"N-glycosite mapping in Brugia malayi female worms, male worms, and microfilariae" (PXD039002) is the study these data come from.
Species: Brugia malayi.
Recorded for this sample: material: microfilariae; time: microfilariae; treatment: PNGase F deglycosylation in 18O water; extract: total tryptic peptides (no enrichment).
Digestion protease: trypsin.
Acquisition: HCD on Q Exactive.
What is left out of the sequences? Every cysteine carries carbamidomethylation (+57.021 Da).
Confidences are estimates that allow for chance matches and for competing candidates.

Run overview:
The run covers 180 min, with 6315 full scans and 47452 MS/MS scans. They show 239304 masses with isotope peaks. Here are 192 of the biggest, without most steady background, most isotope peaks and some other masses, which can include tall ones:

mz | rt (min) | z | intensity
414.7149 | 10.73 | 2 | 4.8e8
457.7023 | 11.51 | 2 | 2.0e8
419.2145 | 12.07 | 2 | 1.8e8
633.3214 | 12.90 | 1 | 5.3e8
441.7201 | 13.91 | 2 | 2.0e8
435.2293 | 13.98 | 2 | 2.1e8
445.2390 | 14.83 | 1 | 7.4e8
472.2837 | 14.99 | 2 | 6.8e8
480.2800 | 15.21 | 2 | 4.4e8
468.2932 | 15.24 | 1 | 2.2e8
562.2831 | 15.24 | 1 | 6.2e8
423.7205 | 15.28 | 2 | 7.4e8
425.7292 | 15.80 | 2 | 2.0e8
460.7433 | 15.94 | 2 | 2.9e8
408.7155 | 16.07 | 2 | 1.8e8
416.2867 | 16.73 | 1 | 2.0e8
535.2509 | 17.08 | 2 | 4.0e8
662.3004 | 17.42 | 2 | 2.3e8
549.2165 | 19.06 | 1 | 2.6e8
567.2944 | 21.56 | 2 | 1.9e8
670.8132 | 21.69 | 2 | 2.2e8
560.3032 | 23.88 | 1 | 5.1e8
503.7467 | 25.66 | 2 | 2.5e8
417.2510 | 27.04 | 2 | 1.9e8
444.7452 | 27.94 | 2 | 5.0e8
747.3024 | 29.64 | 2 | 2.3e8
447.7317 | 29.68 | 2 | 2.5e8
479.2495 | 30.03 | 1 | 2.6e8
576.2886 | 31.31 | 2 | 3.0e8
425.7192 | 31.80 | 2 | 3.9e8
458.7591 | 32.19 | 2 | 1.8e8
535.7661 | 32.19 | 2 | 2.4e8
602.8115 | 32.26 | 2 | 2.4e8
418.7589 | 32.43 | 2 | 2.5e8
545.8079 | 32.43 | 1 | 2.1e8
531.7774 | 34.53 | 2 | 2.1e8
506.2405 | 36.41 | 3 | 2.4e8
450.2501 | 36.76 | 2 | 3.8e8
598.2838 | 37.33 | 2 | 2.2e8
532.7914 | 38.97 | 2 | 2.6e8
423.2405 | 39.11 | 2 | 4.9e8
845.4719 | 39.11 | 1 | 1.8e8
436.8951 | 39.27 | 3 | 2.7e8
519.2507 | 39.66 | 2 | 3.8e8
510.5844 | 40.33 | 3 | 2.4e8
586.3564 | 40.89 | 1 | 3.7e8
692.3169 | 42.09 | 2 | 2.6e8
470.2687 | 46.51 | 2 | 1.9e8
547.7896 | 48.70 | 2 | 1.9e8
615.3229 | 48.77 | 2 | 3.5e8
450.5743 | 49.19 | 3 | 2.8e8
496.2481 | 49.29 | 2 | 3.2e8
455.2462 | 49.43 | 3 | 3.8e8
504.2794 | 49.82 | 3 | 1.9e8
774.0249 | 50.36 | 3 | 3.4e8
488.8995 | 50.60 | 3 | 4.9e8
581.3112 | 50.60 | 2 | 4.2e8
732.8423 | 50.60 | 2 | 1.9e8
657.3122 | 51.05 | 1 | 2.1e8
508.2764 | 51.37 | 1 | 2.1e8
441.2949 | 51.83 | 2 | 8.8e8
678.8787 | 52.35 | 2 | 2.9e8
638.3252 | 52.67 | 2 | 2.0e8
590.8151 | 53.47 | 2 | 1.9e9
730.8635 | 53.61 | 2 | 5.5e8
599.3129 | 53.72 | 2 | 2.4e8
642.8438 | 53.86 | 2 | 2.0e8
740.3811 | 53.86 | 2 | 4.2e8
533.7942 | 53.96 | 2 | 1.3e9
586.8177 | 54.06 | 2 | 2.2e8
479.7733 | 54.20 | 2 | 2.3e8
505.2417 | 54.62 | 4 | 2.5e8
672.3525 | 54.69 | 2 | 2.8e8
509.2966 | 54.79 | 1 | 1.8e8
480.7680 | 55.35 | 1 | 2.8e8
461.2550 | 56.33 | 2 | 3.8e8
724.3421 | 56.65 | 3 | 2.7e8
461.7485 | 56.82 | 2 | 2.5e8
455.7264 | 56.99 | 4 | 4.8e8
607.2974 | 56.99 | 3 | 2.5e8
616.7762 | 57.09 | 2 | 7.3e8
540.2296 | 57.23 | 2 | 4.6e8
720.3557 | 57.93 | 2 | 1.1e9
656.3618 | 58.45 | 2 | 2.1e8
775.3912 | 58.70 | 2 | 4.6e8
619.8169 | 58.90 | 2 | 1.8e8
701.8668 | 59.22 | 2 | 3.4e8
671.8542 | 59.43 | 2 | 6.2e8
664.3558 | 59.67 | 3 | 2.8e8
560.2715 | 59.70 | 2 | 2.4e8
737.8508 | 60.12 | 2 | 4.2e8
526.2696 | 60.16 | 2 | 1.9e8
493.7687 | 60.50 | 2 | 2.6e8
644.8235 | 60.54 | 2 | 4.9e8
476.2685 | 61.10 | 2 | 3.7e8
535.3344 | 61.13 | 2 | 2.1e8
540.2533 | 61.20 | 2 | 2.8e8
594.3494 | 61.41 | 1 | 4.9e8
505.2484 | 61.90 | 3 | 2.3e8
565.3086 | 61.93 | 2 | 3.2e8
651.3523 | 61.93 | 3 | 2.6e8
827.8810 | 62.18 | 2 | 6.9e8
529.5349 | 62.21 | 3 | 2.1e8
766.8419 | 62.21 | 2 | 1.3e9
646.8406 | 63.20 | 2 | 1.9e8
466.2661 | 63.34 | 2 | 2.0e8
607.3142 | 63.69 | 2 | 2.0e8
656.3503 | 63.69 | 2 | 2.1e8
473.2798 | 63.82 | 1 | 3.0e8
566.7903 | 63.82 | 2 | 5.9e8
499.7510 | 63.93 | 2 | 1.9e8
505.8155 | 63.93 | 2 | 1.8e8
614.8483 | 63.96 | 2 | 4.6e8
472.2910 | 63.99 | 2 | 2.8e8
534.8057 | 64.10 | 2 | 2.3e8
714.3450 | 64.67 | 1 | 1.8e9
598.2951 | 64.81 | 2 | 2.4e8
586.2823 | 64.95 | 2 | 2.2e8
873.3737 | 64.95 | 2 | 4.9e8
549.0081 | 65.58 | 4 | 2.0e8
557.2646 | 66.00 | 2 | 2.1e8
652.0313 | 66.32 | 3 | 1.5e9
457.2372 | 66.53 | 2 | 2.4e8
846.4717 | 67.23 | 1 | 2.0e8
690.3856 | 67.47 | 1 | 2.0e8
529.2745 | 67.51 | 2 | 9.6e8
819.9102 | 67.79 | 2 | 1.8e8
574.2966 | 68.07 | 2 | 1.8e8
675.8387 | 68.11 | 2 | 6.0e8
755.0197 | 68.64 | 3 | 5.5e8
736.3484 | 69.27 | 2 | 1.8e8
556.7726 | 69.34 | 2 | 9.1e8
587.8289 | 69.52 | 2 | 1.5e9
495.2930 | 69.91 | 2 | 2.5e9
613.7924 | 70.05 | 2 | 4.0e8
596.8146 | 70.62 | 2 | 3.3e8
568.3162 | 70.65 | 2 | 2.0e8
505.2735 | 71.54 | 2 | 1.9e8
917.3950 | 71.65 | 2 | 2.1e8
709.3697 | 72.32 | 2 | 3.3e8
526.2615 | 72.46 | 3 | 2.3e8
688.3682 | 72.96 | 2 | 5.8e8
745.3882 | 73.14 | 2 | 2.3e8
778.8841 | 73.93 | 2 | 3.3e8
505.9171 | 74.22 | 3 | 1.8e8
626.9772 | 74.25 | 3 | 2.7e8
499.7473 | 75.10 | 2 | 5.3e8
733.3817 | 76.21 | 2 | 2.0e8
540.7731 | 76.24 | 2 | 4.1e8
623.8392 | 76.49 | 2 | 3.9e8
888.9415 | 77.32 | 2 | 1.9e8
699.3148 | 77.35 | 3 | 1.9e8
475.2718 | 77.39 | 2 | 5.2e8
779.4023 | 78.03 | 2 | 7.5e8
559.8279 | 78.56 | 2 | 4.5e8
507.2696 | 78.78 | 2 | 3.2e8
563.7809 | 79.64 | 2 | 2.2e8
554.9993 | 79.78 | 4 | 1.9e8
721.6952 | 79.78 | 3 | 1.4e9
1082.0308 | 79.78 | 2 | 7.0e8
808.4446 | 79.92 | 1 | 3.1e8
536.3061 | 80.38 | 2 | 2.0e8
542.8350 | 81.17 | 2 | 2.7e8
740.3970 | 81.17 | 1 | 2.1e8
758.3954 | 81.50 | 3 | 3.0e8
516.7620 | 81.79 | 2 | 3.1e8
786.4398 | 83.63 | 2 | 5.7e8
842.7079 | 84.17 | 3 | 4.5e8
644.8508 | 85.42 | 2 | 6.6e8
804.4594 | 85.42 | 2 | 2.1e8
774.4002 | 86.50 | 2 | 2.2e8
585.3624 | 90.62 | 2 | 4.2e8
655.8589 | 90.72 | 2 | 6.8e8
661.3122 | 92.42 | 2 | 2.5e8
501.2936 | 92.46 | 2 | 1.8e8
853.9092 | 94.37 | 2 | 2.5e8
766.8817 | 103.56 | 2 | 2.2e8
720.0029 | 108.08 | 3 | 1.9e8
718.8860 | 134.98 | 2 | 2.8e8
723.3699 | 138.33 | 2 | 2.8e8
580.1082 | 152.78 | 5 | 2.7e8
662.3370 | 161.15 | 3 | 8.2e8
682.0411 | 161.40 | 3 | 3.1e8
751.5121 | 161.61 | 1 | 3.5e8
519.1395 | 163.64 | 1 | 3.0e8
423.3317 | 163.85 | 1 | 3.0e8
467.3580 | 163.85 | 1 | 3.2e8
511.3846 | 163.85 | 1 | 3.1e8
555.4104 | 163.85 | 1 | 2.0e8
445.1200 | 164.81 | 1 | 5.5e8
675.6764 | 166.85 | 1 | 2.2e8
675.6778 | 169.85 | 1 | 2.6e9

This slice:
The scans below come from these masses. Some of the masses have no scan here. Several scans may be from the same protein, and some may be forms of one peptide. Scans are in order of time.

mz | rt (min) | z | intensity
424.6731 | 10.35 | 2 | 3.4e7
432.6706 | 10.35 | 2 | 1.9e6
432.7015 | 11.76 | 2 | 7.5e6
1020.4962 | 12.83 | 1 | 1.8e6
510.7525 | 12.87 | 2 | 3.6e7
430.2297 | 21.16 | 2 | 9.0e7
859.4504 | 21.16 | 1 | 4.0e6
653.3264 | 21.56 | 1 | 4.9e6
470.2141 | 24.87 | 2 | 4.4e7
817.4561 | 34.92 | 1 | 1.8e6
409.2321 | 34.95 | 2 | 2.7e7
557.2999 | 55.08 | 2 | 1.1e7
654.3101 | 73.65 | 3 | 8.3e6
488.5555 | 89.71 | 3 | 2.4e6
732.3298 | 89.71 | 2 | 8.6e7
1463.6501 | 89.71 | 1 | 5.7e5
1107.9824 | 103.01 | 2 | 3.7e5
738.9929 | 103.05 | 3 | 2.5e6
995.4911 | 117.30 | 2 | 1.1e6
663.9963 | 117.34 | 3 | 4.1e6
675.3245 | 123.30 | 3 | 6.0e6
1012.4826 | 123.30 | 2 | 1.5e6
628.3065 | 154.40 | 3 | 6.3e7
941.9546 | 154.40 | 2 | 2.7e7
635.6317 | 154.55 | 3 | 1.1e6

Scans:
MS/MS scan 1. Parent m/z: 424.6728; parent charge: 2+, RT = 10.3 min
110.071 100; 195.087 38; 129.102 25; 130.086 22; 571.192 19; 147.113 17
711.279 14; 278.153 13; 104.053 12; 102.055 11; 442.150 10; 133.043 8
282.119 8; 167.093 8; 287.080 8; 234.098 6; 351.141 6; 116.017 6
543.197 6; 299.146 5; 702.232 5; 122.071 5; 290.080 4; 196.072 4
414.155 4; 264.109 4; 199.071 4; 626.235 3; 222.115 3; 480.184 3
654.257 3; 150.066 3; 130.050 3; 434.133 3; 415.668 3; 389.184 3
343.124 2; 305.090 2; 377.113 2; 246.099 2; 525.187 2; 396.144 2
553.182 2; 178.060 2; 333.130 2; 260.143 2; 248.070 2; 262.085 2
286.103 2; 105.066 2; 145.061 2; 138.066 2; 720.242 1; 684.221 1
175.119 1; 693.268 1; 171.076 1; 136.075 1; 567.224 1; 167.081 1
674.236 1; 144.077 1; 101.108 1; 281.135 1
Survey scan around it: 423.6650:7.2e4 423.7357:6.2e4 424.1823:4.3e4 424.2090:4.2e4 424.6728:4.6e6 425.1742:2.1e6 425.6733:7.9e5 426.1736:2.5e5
Identified fragments: {"147.113": "y1", "278.153": "y2", "567.224": "y4", "654.257": "y5", "711.279": "y6", "195.087": "b2", "282.119": "b3", "442.150": "b4", "571.192": "b5", "286.103": "b5^2+", "702.232": "b6", "129.102": "y1-H2O", "130.086": "y1-NH3", "260.143": "y2-H2O", "389.184": "y3-H2O", "693.268": "y6-H2O", "264.109": "b3-H2O", "553.182": "b5-H2O", "684.221": "b6-H2O", "167.093": "a2", "414.155": "a4", "543.197": "a5", "674.236": "a6", "415.668": "prec-H2O^2+", "145.061": "int. GS", "248.070": "int. SC", "262.085": "int. CE-CO", "287.080": "int. GSC-H2O", "290.080": "int. CE", "305.090": "int. GSC", "377.113": "int. SCE", "434.133": "int. GSCE", "101.108": "Imm-K", "102.055": "Imm-E", "104.053": "Imm-M", "110.071": "Imm-H", "133.043": "Imm-C(cam)"}
Likeliest peptide: HGSCEMK
Conf.: 99%
From: Cahepsin L-like non-peptiedase homolog (Q75PZ6)

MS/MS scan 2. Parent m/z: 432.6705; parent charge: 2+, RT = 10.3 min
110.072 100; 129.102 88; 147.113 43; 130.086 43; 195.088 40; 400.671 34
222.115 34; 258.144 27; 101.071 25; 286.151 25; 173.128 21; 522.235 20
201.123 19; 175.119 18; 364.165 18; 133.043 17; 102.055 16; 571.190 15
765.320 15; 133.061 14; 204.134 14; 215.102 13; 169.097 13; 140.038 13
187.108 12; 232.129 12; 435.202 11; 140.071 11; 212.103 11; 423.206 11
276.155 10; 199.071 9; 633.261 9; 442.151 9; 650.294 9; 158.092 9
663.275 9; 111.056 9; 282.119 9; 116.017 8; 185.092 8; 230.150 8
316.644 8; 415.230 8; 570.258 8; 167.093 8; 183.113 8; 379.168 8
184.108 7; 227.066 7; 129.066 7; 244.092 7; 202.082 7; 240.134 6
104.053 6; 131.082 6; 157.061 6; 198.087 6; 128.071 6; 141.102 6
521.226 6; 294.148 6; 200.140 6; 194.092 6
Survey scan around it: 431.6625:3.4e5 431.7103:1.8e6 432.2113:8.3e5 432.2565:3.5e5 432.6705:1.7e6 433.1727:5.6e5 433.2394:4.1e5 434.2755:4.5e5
Against scan 1, this peptide measures about 16.00 Da heavier. Recurring here: that scan's b2, b3, b4, b5 and y1. Shifted by that mass: that scan's y2 to 294.148.
Identified fragments: {"147.113": "y1", "294.148": "y2", "195.088": "b2", "282.119": "b3", "442.151": "b4", "571.190": "b5", "129.102": "y1-H2O", "130.086": "y1-NH3", "230.150": "y2-CH4SO", "663.275": "y6-CH4SO", "167.093": "a2", "400.671": "prec-CH4SO^2+", "102.055": "Imm-E", "104.053": "Imm-M", "110.072": "Imm-H", "133.043": "Imm-C(cam)"}
Likeliest peptide: HGSCEM(ox)K
Conf.: 99%
From: Cahepsin L-like non-peptiedase homolog (Q75PZ6)

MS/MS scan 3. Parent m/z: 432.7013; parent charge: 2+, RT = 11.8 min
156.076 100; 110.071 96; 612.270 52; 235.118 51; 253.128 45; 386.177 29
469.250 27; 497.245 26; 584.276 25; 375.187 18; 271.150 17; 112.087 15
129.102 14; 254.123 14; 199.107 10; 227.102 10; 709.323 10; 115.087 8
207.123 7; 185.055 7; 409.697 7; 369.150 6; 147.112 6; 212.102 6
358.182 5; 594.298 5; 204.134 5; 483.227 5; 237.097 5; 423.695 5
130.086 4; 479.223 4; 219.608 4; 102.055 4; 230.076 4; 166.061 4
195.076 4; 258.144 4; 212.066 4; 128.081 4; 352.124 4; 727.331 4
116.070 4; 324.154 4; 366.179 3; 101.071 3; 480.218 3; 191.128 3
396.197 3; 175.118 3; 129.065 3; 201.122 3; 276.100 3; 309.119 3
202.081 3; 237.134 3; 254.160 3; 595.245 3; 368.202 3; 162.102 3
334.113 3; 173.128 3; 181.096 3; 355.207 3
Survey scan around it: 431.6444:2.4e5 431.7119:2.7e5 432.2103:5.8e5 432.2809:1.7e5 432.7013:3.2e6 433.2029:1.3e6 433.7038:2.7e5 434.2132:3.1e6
Identified fragments: {"156.076": "y1", "253.128": "y2", "479.223": "y4", "375.187": "y6^2+", "230.076": "b2", "386.177": "b3", "483.227": "b4", "612.270": "b5", "709.323": "b6", "235.118": "y2-H2O", "366.179": "y6-H2O^2+", "212.066": "b2-H2O", "369.150": "b3-NH3", "595.245": "b5-NH3", "202.081": "a2", "358.182": "a3", "584.276": "a5", "423.695": "prec-H2O^2+", "199.107": "int. PE-CO", "227.102": "int. PE", "254.160": "int. RP", "271.150": "int. NR", "324.154": "int. PEP", "368.202": "int. NRP", "497.245": "int. NRPE", "102.055": "Imm-E", "110.071": "Imm-H", "112.087": "Imm-R-NH3"}
Likeliest peptide: DNRPEPH
Conf.: 99%
From: Cahepsin L-like non-peptiedase homolog (Q75PZ6)

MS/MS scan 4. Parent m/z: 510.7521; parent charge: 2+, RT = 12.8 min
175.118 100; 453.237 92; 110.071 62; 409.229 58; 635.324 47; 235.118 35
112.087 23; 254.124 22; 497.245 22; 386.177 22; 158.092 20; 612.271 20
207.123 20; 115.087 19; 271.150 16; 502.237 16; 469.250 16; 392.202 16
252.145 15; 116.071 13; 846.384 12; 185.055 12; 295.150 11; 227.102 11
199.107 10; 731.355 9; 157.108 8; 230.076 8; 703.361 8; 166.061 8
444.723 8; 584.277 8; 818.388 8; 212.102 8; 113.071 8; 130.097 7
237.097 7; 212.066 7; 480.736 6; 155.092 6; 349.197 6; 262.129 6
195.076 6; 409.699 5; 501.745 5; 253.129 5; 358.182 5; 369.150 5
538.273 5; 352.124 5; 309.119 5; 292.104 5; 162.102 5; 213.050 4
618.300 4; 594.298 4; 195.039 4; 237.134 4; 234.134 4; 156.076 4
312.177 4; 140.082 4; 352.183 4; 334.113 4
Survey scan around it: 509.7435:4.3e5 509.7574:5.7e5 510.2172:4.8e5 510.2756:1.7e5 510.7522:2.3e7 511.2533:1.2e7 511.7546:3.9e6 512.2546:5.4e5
Relative to scan 3, this peptide measures about 156.10 Da heavier. Shared peaks include scan 3's b2, b3 and b5. Moved by the same mass, divided by the ion's charge: that scan's y1 to 312.177 (y2 here), y2 to 409.229 (y3 here), y4 to 635.324 (y5 here), y6^2+ to 453.237 (y7^2+ here).
Identified fragments: {"175.118": "y1", "312.177": "y2", "409.229": "y3", "538.273": "y4", "635.324": "y5", "453.237": "y7^2+", "230.076": "b2", "386.177": "b3", "612.271": "b5", "846.384": "b7", "157.108": "y1-H2O", "158.092": "y1-NH3", "295.150": "y2-NH3", "392.202": "y3-NH3", "618.300": "y5-NH3", "444.723": "y7-NH3^2+", "212.066": "b2-H2O", "213.050": "b2-NH3", "369.150": "b3-NH3", "358.182": "a3", "584.277": "a5", "818.388": "a7", "501.745": "prec-H2O^2+", "502.237": "prec-NH3^2+", "199.107": "int. PE-CO", "207.123": "int. PH-CO", "227.102": "int. PE", "235.118": "int. PH", "271.150": "int. NR", "497.245": "int. NRPE", "110.071": "Imm-H", "112.087": "Imm-R-NH3"}
Likeliest peptide: DNRPEPHR
Conf.: 99%
From: Cahepsin L-like non-peptiedase homolog (Q75PZ6)

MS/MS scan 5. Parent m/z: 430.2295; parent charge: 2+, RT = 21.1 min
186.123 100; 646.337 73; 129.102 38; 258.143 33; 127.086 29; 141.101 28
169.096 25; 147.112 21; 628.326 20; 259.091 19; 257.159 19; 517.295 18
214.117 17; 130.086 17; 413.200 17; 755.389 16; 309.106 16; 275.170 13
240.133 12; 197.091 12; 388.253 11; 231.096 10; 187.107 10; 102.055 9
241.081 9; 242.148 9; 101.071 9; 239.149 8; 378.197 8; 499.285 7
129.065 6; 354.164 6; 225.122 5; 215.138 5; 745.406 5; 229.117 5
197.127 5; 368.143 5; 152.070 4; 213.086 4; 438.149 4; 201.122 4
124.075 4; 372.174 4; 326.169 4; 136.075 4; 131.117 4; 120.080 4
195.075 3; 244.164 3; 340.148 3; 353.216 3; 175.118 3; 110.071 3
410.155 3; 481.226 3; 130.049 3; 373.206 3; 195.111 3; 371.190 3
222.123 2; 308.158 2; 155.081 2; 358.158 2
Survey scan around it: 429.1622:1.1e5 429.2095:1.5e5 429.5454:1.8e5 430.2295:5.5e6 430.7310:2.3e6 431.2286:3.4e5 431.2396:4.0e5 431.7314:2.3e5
Identified fragments: {"147.112": "y1", "275.170": "y2", "388.253": "y3", "517.295": "y4", "646.337": "y5", "745.406": "y6", "373.206": "y6^2+", "214.117": "b2", "129.102": "y1-H2O", "130.086": "y1-NH3", "257.159": "y2-H2O", "258.143": "y2-NH3", "499.285": "y4-H2O", "628.326": "y5-H2O", "197.091": "b2-NH3", "186.123": "a2", "201.122": "int. VE-CO", "229.117": "int. VE", "231.096": "int. EE-CO", "241.081": "int. EE-H2O", "242.148": "int. IQ", "259.091": "int. EE", "340.148": "int. VEE-H2O", "354.164": "int. EEI-H2O", "358.158": "int. VEE", "371.190": "int. EIQ", "372.174": "int. EEI", "101.071": "Imm-Q", "102.055": "Imm-E"}
Likeliest peptide: NVEEIQK
Conf.: 99%
From: Cahepsin L-like non-peptiedase homolog (Q75PZ6)

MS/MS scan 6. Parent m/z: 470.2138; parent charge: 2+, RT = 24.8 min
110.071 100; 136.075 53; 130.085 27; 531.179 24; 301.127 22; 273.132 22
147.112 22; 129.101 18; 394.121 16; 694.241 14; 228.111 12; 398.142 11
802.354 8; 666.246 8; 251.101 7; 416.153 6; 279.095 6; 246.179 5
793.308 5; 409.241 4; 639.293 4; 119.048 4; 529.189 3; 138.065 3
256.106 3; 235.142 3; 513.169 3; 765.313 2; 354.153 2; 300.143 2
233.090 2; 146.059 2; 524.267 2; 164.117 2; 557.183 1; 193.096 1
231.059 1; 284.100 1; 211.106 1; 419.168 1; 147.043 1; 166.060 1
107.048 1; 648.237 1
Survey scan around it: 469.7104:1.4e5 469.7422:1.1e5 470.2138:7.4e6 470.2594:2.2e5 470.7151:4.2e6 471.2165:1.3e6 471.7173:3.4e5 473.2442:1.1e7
Identified fragments: {"147.112": "y1", "246.179": "y2", "409.241": "y3", "524.267": "y4", "639.293": "y5", "802.354": "y6", "301.127": "b2", "416.153": "b3", "531.179": "b4", "694.241": "b5", "793.308": "b6", "129.101": "y1-H2O", "130.085": "y1-NH3", "398.142": "b3-H2O", "513.169": "b4-H2O", "273.132": "a2", "666.246": "a5", "765.313": "a6", "231.059": "int. DD", "251.101": "int. YD-CO", "279.095": "int. YD", "394.121": "int. YDD", "557.183": "int. YDDY", "110.071": "Imm-H", "136.075": "Imm-Y"}
Likeliest peptide: HYDDYVK
Conf.: 99%
From: Cahepsin L-like non-peptiedase homolog (Q75PZ6)

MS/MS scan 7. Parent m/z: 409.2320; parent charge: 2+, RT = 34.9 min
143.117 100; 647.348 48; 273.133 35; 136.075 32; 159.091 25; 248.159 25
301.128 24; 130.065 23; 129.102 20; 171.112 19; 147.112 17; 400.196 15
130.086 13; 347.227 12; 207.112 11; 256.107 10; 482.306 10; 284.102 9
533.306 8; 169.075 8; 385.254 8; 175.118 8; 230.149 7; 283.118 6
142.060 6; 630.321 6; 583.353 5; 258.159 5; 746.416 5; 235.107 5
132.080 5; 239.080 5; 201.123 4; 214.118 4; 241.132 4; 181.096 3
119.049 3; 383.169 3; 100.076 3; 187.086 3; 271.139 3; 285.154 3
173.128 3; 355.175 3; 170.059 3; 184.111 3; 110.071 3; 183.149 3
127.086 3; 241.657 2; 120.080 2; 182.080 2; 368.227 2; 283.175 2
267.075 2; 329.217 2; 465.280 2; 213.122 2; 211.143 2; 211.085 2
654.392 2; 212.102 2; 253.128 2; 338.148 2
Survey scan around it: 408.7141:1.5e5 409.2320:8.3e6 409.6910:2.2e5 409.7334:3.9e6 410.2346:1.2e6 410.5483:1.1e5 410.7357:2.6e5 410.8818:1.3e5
Identified fragments: {"147.112": "y1", "248.159": "y2", "347.227": "y3", "533.306": "y4", "647.348": "y5", "746.416": "y6", "171.112": "b2", "285.154": "b3", "129.102": "y1-H2O", "130.086": "y1-NH3", "230.149": "y2-H2O", "329.217": "y3-H2O", "630.321": "y5-NH3", "143.117": "a2", "173.128": "int. VT-CO", "201.123": "int. VT", "214.118": "int. VN", "273.133": "int. NW-CO", "301.128": "int. NW", "400.196": "int. VNW", "159.091": "Imm-W"}
Likeliest peptide: AVNWVTK
Conf.: 99%
From: Cahepsin L-like non-peptiedase homolog (Q75PZ6)

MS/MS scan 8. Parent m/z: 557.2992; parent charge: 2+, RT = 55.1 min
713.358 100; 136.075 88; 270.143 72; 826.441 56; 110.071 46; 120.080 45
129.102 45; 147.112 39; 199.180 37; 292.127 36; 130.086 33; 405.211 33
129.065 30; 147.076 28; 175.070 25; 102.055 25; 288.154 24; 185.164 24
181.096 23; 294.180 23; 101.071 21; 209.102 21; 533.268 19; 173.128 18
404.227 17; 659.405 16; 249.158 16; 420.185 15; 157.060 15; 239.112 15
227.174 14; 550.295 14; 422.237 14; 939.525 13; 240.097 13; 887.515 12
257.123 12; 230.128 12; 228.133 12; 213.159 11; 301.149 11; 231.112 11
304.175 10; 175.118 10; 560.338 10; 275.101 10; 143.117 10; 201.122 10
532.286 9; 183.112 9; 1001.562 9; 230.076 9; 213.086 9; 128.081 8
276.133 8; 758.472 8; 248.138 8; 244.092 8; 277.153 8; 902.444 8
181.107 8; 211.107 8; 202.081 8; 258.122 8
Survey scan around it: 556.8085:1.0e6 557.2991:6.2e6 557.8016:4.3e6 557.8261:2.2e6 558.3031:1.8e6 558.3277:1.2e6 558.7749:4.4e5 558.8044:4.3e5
Identified fragments: {"147.112": "y1", "294.180": "y2", "422.237": "y3", "550.295": "y4", "713.358": "y5", "826.441": "y6", "939.525": "y7", "175.070": "b2", "288.154": "b3", "129.102": "y1-H2O", "130.086": "y1-NH3", "277.153": "y2-NH3", "404.227": "y3-H2O", "405.211": "y3-NH3", "532.286": "y4-H2O", "533.268": "y4-NH3", "157.060": "b2-H2O", "270.143": "b3-H2O", "147.076": "a2", "173.128": "int. SL-CO", "183.112": "int. SL-H2O", "199.180": "int. LI-CO", "201.122": "int. SL", "227.174": "int. LI", "248.138": "int. QF-CO", "257.123": "int. QQ", "276.133": "int. QF", "292.127": "int. YQ", "420.185": "int. YQQ", "101.071": "Imm-Q", "120.080": "Imm-F", "136.075": "Imm-Y"}
Likeliest peptide: SSLIYQQFK
Conf.: 99%
From: Cahepsin L-like non-peptiedase homolog (Q75PZ6)

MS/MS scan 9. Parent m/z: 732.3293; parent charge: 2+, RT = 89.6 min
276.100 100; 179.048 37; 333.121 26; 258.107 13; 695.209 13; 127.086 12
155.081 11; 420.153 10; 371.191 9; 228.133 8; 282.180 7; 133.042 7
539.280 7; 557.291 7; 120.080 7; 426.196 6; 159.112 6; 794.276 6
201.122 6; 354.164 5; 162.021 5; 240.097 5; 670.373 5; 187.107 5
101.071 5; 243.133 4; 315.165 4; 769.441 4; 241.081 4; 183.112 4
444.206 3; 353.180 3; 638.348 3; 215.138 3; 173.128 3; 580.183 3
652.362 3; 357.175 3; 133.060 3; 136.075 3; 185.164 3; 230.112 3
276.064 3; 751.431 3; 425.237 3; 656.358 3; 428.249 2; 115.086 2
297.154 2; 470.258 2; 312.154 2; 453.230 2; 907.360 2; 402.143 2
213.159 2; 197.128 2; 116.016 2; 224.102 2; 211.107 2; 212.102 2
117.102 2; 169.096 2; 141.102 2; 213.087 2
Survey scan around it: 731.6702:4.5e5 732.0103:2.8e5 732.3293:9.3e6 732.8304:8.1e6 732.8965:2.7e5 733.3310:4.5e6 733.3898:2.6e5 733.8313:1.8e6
Identified fragments: {"179.048": "y1", "276.100": "y2", "333.121": "y3", "420.153": "y4", "580.183": "y5", "695.209": "y6", "794.276": "y7", "907.360": "y8", "201.122": "b2", "428.249": "b4", "557.291": "b5", "670.373": "b6", "769.441": "b7", "402.143": "y4-H2O", "183.112": "b2-H2O", "282.180": "b3-H2O", "539.280": "b5-H2O", "652.362": "b6-H2O", "751.431": "b7-H2O", "173.128": "a2", "127.086": "int. GP-CO", "155.081": "int. GP", "159.112": "int. SV-CO", "169.096": "int. SV-H2O", "185.164": "int. LV-CO", "187.107": "int. SV", "213.159": "int. LV", "215.138": "int. EL-CO", "228.133": "int. VQ", "230.112": "int. QE-CO", "240.097": "int. QE-H2O", "243.133": "int. EL", "258.107": "int. QE", "276.064": "int. DC", "297.154": "int. SVQ-H2O", "315.165": "int. SVQ", "353.180": "int. QEL-H2O", "357.175": "int. VQE", "371.191": "int. QEL", "444.206": "int. SVQE", "470.258": "int. VQEL", "101.071": "Imm-Q", "133.042": "Imm-C(cam)"}
Likeliest peptide: LSVQELVDCSGPC
Conf.: 99%
From: Cahepsin L-like non-peptiedase homolog (Q75PZ6)

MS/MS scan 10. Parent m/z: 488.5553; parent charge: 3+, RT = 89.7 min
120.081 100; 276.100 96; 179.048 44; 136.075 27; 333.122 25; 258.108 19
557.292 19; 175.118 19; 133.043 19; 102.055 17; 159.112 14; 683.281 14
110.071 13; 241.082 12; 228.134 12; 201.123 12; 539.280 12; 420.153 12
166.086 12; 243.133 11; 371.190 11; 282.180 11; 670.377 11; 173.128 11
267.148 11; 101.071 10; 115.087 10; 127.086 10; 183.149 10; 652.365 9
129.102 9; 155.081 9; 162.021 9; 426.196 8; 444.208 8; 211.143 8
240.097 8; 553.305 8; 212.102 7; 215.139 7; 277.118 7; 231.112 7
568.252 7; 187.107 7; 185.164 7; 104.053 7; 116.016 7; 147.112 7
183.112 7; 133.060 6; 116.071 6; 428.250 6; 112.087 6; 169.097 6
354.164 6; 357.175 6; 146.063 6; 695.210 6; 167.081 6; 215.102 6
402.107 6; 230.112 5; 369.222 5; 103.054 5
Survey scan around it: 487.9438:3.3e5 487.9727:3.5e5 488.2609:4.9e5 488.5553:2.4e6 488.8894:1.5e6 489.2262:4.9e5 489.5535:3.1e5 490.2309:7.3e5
The same neutral mass as scan 9, at another charge and at about the same time. Shared peaks include scan 9's b4, b5, b6, y1, y2, y3, y4 and y6.
Identified fragments: {"179.048": "y1", "276.100": "y2", "333.122": "y3", "420.153": "y4", "695.210": "y6", "201.123": "b2", "428.250": "b4", "557.292": "b5", "670.377": "b6", "183.112": "b2-H2O", "282.180": "b3-H2O", "539.280": "b5-H2O", "652.365": "b6-H2O", "173.128": "a2", "357.175": "int. VQE", "371.190": "int. QEL", "444.208": "int. SVQE", "101.071": "Imm-Q", "102.055": "Imm-E", "133.043": "Imm-C(cam)"}
Likeliest peptide: LSVQELVDCSGPC
Conf.: 99%
From: Cahepsin L-like non-peptiedase homolog (Q75PZ6)

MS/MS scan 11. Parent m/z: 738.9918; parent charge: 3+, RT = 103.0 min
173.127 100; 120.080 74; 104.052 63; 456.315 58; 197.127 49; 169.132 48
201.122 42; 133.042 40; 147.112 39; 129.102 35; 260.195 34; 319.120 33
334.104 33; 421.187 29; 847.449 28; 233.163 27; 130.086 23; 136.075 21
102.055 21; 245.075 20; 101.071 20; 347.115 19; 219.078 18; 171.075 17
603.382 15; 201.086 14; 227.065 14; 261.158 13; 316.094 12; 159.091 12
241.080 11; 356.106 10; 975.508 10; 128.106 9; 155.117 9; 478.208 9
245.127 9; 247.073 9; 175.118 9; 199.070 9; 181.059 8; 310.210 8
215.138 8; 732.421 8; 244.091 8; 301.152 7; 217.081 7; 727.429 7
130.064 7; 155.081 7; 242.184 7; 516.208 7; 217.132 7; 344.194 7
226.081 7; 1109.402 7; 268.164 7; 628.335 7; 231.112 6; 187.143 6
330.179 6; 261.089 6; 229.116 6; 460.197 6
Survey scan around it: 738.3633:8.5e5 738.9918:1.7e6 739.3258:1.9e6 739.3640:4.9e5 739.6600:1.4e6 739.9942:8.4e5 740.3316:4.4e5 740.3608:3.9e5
Identified fragments: {"147.112": "y1", "260.195": "y2", "456.315": "y4", "603.382": "y5", "732.421": "y6", "847.449": "y7", "975.508": "y8", "201.122": "b2", "1109.402": "b10", "129.102": "y1-H2O", "130.086": "y1-NH3", "242.184": "y2-H2O", "516.208": "b5-H2O", "173.127": "a2", "169.132": "int. PV-CO", "197.127": "int. PV", "201.086": "int. AE", "217.081": "int. ED-CO", "217.132": "int. FP-CO", "219.078": "int. MS", "227.065": "int. ED-H2O", "244.091": "int. QD", "245.075": "int. ED", "245.127": "int. FP", "247.073": "int. DM", "310.210": "int. PVI", "316.094": "int. MSD-H2O", "334.104": "int. MSD", "344.194": "int. FPV", "101.071": "Imm-Q", "102.055": "Imm-E", "104.052": "Imm-M", "120.080": "Imm-F"}
Likeliest peptide: TVMSDMAEEDMQDEFPVIK
Conf.: 99%
From: Cahepsin L-like non-peptiedase homolog (Q75PZ6)

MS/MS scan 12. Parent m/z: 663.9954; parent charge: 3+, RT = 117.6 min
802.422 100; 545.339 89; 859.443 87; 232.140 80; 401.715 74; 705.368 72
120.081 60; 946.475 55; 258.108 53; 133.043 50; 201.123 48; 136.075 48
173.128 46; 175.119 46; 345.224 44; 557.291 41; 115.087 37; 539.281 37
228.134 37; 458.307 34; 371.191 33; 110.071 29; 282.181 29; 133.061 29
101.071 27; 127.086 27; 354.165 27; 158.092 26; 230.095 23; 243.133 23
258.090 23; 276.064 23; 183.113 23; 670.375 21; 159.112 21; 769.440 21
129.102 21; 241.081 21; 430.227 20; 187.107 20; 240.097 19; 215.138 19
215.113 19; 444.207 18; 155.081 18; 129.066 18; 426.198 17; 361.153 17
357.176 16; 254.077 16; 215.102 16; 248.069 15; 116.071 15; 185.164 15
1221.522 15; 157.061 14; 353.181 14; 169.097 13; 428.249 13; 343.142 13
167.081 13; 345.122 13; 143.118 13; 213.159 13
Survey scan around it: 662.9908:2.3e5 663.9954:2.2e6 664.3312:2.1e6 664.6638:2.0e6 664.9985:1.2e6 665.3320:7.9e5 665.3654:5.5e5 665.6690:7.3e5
Relative to scan 10, the neutral mass is about 526.32 Da heavier. Recurring here: that scan's b2, b4, b5 and b6. Moved by the same mass: that scan's y1 to 705.368 (y6 here), y2 to 802.422 (y7 here), y3 to 859.443 (y8 here), y4 to 946.475 (y9 here), y6 to 1221.522 (y11 here).
Identified fragments: {"175.119": "y1", "232.140": "y2", "345.224": "y3", "458.307": "y4", "545.339": "y5", "705.368": "y6", "802.422": "y7", "401.715": "y7^2+", "859.443": "y8", "430.227": "y8^2+", "946.475": "y9", "1221.522": "y11", "201.123": "b2", "428.249": "b4", "557.291": "b5", "670.375": "b6", "769.440": "b7", "158.092": "y1-NH3", "215.113": "y2-NH3", "183.113": "b2-H2O", "282.181": "b3-H2O", "539.281": "b5-H2O", "173.128": "a2", "127.086": "int. GP-CO", "155.081": "int. GP", "159.112": "int. SV-CO", "169.097": "int. SV-H2O", "185.164": "int. LV-CO", "187.107": "int. SV", "213.159": "int. LV", "215.102": "int. VD", "215.138": "int. EL-CO", "228.134": "int. VQ", "230.095": "int. PC-CO", "240.097": "int. QE-H2O", "243.133": "int. EL", "248.069": "int. CS", "258.090": "int. PC", "258.108": "int. QE", "276.064": "int. DC", "343.142": "int. CSL-H2O", "345.122": "int. PCS", "353.181": "int. QEL-H2O", "357.176": "int. VQE", "361.153": "int. CSL", "371.191": "int. QEL", "444.207": "int. SVQE", "101.071": "Imm-Q", "133.043": "Imm-C(cam)"}
Likeliest peptide: LSVQELVDCSGPCSLLGR
Conf.: 99%
From: Cahepsin L-like non-peptiedase homolog (Q75PZ6)

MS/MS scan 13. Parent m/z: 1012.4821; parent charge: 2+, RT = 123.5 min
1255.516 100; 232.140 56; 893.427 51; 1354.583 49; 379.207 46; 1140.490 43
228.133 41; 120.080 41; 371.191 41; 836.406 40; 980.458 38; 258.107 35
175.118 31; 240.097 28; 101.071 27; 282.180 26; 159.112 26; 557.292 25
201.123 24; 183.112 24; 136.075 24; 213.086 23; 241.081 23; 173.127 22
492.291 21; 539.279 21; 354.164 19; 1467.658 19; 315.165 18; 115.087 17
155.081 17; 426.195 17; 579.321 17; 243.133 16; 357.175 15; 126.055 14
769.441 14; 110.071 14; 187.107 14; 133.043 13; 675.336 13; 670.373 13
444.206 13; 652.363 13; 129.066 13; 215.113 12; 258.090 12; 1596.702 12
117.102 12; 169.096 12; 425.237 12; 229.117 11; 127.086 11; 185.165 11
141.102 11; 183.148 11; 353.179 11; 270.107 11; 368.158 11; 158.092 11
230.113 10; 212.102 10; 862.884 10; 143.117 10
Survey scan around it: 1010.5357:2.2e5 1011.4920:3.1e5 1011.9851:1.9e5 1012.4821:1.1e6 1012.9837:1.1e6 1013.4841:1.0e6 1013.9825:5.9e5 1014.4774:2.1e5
Relative to scan 10, this peptide measures about 560.31 Da heavier. Recurring here: scan 10's b2, b5 and b6. Moved by the same mass: scan 10's y2 to 836.406 (y7 here), y3 to 893.427 (y8 here), y4 to 980.458 (y9 here), y6 to 1255.516 (y11 here).
Identified fragments: {"175.118": "y1", "232.140": "y2", "379.207": "y3", "492.291": "y4", "579.321": "y5", "836.406": "y7", "893.427": "y8", "980.458": "y9", "1140.490": "y10", "1255.516": "y11", "1354.583": "y12", "1467.658": "y13", "1596.702": "y14", "862.884": "y15^2+", "201.123": "b2", "557.292": "b5", "670.373": "b6", "769.441": "b7", "158.092": "y1-NH3", "215.113": "y2-NH3", "183.112": "b2-H2O", "282.180": "b3-H2O", "539.279": "b5-H2O", "652.363": "b6-H2O", "173.127": "a2", "127.086": "int. GP-CO", "155.081": "int. GP", "159.112": "int. SV-CO", "169.096": "int. SV-H2O", "187.107": "int. SV", "228.133": "int. VQ", "230.113": "int. QE-CO", "240.097": "int. QE-H2O", "243.133": "int. EL", "258.090": "int. PC", "258.107": "int. QE", "315.165": "int. SVQ", "353.179": "int. QEL-H2O", "357.175": "int. VQE", "371.191": "int. QEL", "444.206": "int. SVQE", "101.071": "Imm-Q", "120.080": "Imm-F", "133.043": "Imm-C(cam)"}
Likeliest peptide: LSVQELVDCSGPCSLFGR
Conf.: 99%
From: a variant or close relative of Cahepsin L-like non-peptiedase homolog (Q75PZ6)

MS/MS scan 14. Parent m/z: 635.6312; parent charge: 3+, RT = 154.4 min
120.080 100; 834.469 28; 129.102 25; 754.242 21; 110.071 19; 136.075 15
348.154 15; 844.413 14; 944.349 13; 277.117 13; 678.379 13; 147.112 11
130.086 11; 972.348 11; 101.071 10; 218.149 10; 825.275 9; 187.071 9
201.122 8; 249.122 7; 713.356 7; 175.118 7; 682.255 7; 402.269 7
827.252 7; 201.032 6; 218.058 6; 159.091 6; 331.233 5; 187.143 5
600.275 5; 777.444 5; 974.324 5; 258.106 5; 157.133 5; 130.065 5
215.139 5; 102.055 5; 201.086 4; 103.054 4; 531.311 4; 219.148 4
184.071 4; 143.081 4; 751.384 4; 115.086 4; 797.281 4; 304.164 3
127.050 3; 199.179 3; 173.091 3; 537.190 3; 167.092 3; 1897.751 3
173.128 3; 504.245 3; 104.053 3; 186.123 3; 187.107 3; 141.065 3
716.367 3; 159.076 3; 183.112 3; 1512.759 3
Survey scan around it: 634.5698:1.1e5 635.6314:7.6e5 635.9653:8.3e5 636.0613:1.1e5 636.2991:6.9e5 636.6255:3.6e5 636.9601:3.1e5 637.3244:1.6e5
Identified fragments: {"147.112": "y1", "218.149": "y2", "331.233": "y3", "402.269": "y4", "531.311": "y5", "678.379": "y6", "777.444": "y7", "834.469": "y8", "751.384": "y15^2+", "844.413": "y17^2+", "218.058": "b2", "754.242": "b8", "825.275": "b9", "972.348": "b10", "129.102": "y1-H2O", "130.086": "y1-NH3", "201.122": "y2-NH3", "797.281": "a9", "944.349": "a10", "115.086": "int. AA-CO", "143.081": "int. AA", "159.076": "int. GE-CO", "173.091": "int. EA-CO", "187.071": "int. GE", "201.086": "int. EA", "249.122": "int. FE-CO", "258.106": "int. GEA", "277.117": "int. FE", "304.164": "int. FVG", "348.154": "int. FEA", "102.055": "Imm-E", "120.080": "Imm-F"}
Likeliest peptide: GCGEAAADAFVGVFEALAK with a sodium ion in place of a proton (+21.982 Da); the site is not settled
Conf.: 90%
From: Cahepsin L-like non-peptiedase homolog (Q75PZ6)

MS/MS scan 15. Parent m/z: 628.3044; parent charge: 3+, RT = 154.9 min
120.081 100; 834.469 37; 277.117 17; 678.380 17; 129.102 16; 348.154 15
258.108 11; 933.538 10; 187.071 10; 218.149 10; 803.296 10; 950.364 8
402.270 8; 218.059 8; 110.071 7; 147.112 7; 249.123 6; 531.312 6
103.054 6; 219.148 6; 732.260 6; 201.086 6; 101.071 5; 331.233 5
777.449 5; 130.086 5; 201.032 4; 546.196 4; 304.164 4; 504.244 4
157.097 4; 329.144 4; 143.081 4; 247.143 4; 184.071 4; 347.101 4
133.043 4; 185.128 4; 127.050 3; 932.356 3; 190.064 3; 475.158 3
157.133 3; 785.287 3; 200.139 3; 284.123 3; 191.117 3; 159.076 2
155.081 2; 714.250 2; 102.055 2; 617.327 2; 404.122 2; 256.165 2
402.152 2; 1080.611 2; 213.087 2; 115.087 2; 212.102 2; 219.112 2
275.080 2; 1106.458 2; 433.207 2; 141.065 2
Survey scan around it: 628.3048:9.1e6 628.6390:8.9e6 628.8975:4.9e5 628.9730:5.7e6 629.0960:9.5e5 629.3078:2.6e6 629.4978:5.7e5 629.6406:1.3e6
Compared with scan 14, the neutral mass is about 21.98 Da lighter. The peaks in common include that scan's y1, y2, y3, y4, y5, y6, y7 and y8. Shifted by that mass: that scan's b8 to 732.260, b9 to 803.296, b10 to 950.364.
Identified fragments: {"147.112": "y1", "218.149": "y2", "331.233": "y3", "402.270": "y4", "531.312": "y5", "678.380": "y6", "777.449": "y7", "834.469": "y8", "933.538": "y9", "1080.611": "y10", "218.059": "b2", "275.080": "b3", "404.122": "b4", "475.158": "b5", "546.196": "b6", "732.260": "b8", "803.296": "b9", "950.364": "b10", "1106.458": "b12", "129.102": "y1-H2O", "130.086": "y1-NH3", "200.139": "y2-H2O", "714.250": "b8-H2O", "785.287": "b9-H2O", "932.356": "b10-H2O", "190.064": "a2", "115.087": "int. AA-CO", "143.081": "int. AA", "157.097": "int. VG", "157.133": "int. AL-CO", "159.076": "int. GE-CO", "185.128": "int. AL", "187.071": "int. GE", "191.117": "int. AF-CO", "201.086": "int. EA", "219.112": "int. AF", "219.148": "int. FV-CO", "247.143": "int. FV", "249.123": "int. FE-CO", "256.165": "int. VGV", "258.108": "int. GEA", "277.117": "int. FE", "304.164": "int. FVG", "329.144": "int. GEAA", "347.101": "int. CGE", "348.154": "int. FEA", "433.207": "int. DAFV", "102.055": "Imm-E", "120.081": "Imm-F", "133.043": "Imm-C(cam)"}
Likeliest peptide: GCGEAAADAFVGVFEALAK
Conf.: 99%
From: Cahepsin L-like non-peptiedase homolog (Q75PZ6)

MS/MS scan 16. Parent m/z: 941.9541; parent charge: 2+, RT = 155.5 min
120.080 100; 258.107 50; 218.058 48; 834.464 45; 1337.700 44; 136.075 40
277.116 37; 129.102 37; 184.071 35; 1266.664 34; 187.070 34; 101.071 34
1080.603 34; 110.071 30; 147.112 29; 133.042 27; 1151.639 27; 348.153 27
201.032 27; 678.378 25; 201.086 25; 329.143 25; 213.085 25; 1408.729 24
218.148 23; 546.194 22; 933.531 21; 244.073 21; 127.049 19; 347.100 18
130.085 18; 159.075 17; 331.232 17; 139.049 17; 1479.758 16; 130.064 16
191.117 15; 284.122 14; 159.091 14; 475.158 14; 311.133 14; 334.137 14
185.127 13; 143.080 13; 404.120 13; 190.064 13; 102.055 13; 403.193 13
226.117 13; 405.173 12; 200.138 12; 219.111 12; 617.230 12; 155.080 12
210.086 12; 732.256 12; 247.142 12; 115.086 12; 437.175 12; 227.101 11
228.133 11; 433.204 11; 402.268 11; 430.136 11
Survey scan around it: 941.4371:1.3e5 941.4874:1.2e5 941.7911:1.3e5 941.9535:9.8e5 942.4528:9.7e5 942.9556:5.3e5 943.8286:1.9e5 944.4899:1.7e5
The same neutral mass as scan 15, in a different charge state. Shared peaks include scan 15's y1, y2, y3, y4, y6, y8, y9 and y10.
Identified fragments: {"147.112": "y1", "218.148": "y2", "331.232": "y3", "402.268": "y4", "678.378": "y6", "834.464": "y8", "933.531": "y9", "1080.603": "y10", "1151.639": "y11", "1266.664": "y12", "1337.700": "y13", "1408.729": "y14", "218.058": "b2", "404.120": "b4", "475.158": "b5", "546.194": "b6", "617.230": "b7", "732.256": "b8", "129.102": "y1-H2O", "130.085": "y1-NH3", "200.138": "y2-H2O", "190.064": "a2", "115.086": "int. AA-CO", "143.080": "int. AA", "159.075": "int. GE-CO", "185.127": "int. AL", "187.070": "int. GE", "191.117": "int. AF-CO", "201.086": "int. EA", "219.111": "int. AF", "247.142": "int. FV", "258.107": "int. GEA", "277.116": "int. FE", "329.143": "int. GEAA", "334.137": "int. DAF", "347.100": "int. CGE", "348.153": "int. FEA", "405.173": "int. ADAF", "433.204": "int. DAFV", "102.055": "Imm-E", "120.080": "Imm-F", "133.042": "Imm-C(cam)"}
Likeliest peptide: GCGEAAADAFVGVFEALAK
Conf.: 99%
From: Cahepsin L-like non-peptiedase homolog (Q75PZ6)

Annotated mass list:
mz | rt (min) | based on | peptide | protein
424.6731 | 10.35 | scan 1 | HGSCEMK | Cahepsin L-like non-peptiedase homolog (Q75PZ6)
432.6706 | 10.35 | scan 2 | HGSCEM(ox)K | Cahepsin L-like non-peptiedase homolog (Q75PZ6)
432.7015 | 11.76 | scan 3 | DNRPEPH | Cahepsin L-like non-peptiedase homolog (Q75PZ6)
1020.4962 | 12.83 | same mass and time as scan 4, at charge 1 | DNRPEPHR | Cahepsin L-like non-peptiedase homolog (Q75PZ6)
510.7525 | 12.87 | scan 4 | DNRPEPHR | Cahepsin L-like non-peptiedase homolog (Q75PZ6)
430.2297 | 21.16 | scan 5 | NVEEIQK | Cahepsin L-like non-peptiedase homolog (Q75PZ6)
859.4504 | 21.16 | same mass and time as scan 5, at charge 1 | NVEEIQK | Cahepsin L-like non-peptiedase homolog (Q75PZ6)
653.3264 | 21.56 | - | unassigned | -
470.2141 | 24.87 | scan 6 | HYDDYVK | Cahepsin L-like non-peptiedase homolog (Q75PZ6)
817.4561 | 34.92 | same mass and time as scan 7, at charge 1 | AVNWVTK | Cahepsin L-like non-peptiedase homolog (Q75PZ6)
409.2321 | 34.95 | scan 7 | AVNWVTK | Cahepsin L-like non-peptiedase homolog (Q75PZ6)
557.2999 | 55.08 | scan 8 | SSLIYQQFK | Cahepsin L-like non-peptiedase homolog (Q75PZ6)
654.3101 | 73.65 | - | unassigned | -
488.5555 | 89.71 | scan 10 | LSVQELVDCSGPC | Cahepsin L-like non-peptiedase homolog (Q75PZ6)
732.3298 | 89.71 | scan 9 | LSVQELVDCSGPC | Cahepsin L-like non-peptiedase homolog (Q75PZ6)
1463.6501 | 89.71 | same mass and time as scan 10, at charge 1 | LSVQELVDCSGPC | Cahepsin L-like non-peptiedase homolog (Q75PZ6)
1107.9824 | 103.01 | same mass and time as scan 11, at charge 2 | TVMSDMAEEDMQDEFPVIK | Cahepsin L-like non-peptiedase homolog (Q75PZ6)
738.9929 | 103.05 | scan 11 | TVMSDMAEEDMQDEFPVIK | Cahepsin L-like non-peptiedase homolog (Q75PZ6)
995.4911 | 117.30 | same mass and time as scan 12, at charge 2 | LSVQELVDCSGPCSLLGR | Cahepsin L-like non-peptiedase homolog (Q75PZ6)
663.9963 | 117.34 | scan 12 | LSVQELVDCSGPCSLLGR | Cahepsin L-like non-peptiedase homolog (Q75PZ6)
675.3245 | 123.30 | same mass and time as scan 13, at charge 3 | LSVQELVDCSGPCSLFGR | a variant or close relative of Cahepsin L-like non-peptiedase homolog (Q75PZ6)
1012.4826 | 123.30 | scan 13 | LSVQELVDCSGPCSLFGR | a variant or close relative of Cahepsin L-like non-peptiedase homolog (Q75PZ6)
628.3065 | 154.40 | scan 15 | GCGEAAADAFVGVFEALAK | Cahepsin L-like non-peptiedase homolog (Q75PZ6)
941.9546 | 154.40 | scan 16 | GCGEAAADAFVGVFEALAK | Cahepsin L-like non-peptiedase homolog (Q75PZ6)
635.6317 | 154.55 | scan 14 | GCGEAAADAFVGVFEALAK with a sodium ion in place of a proton (+21.982 Da); the site is not settled | Cahepsin L-like non-peptiedase homolog (Q75PZ6)

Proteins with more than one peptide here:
- Scans 1, 2, 3, 4, 5, 6, 7, 8, 9, 10, 11, 12, 13, 14, 15 and 16: 12 peptides of Cahepsin L-like non-peptiedase homolog (Q75PZ6) or of its close relatives.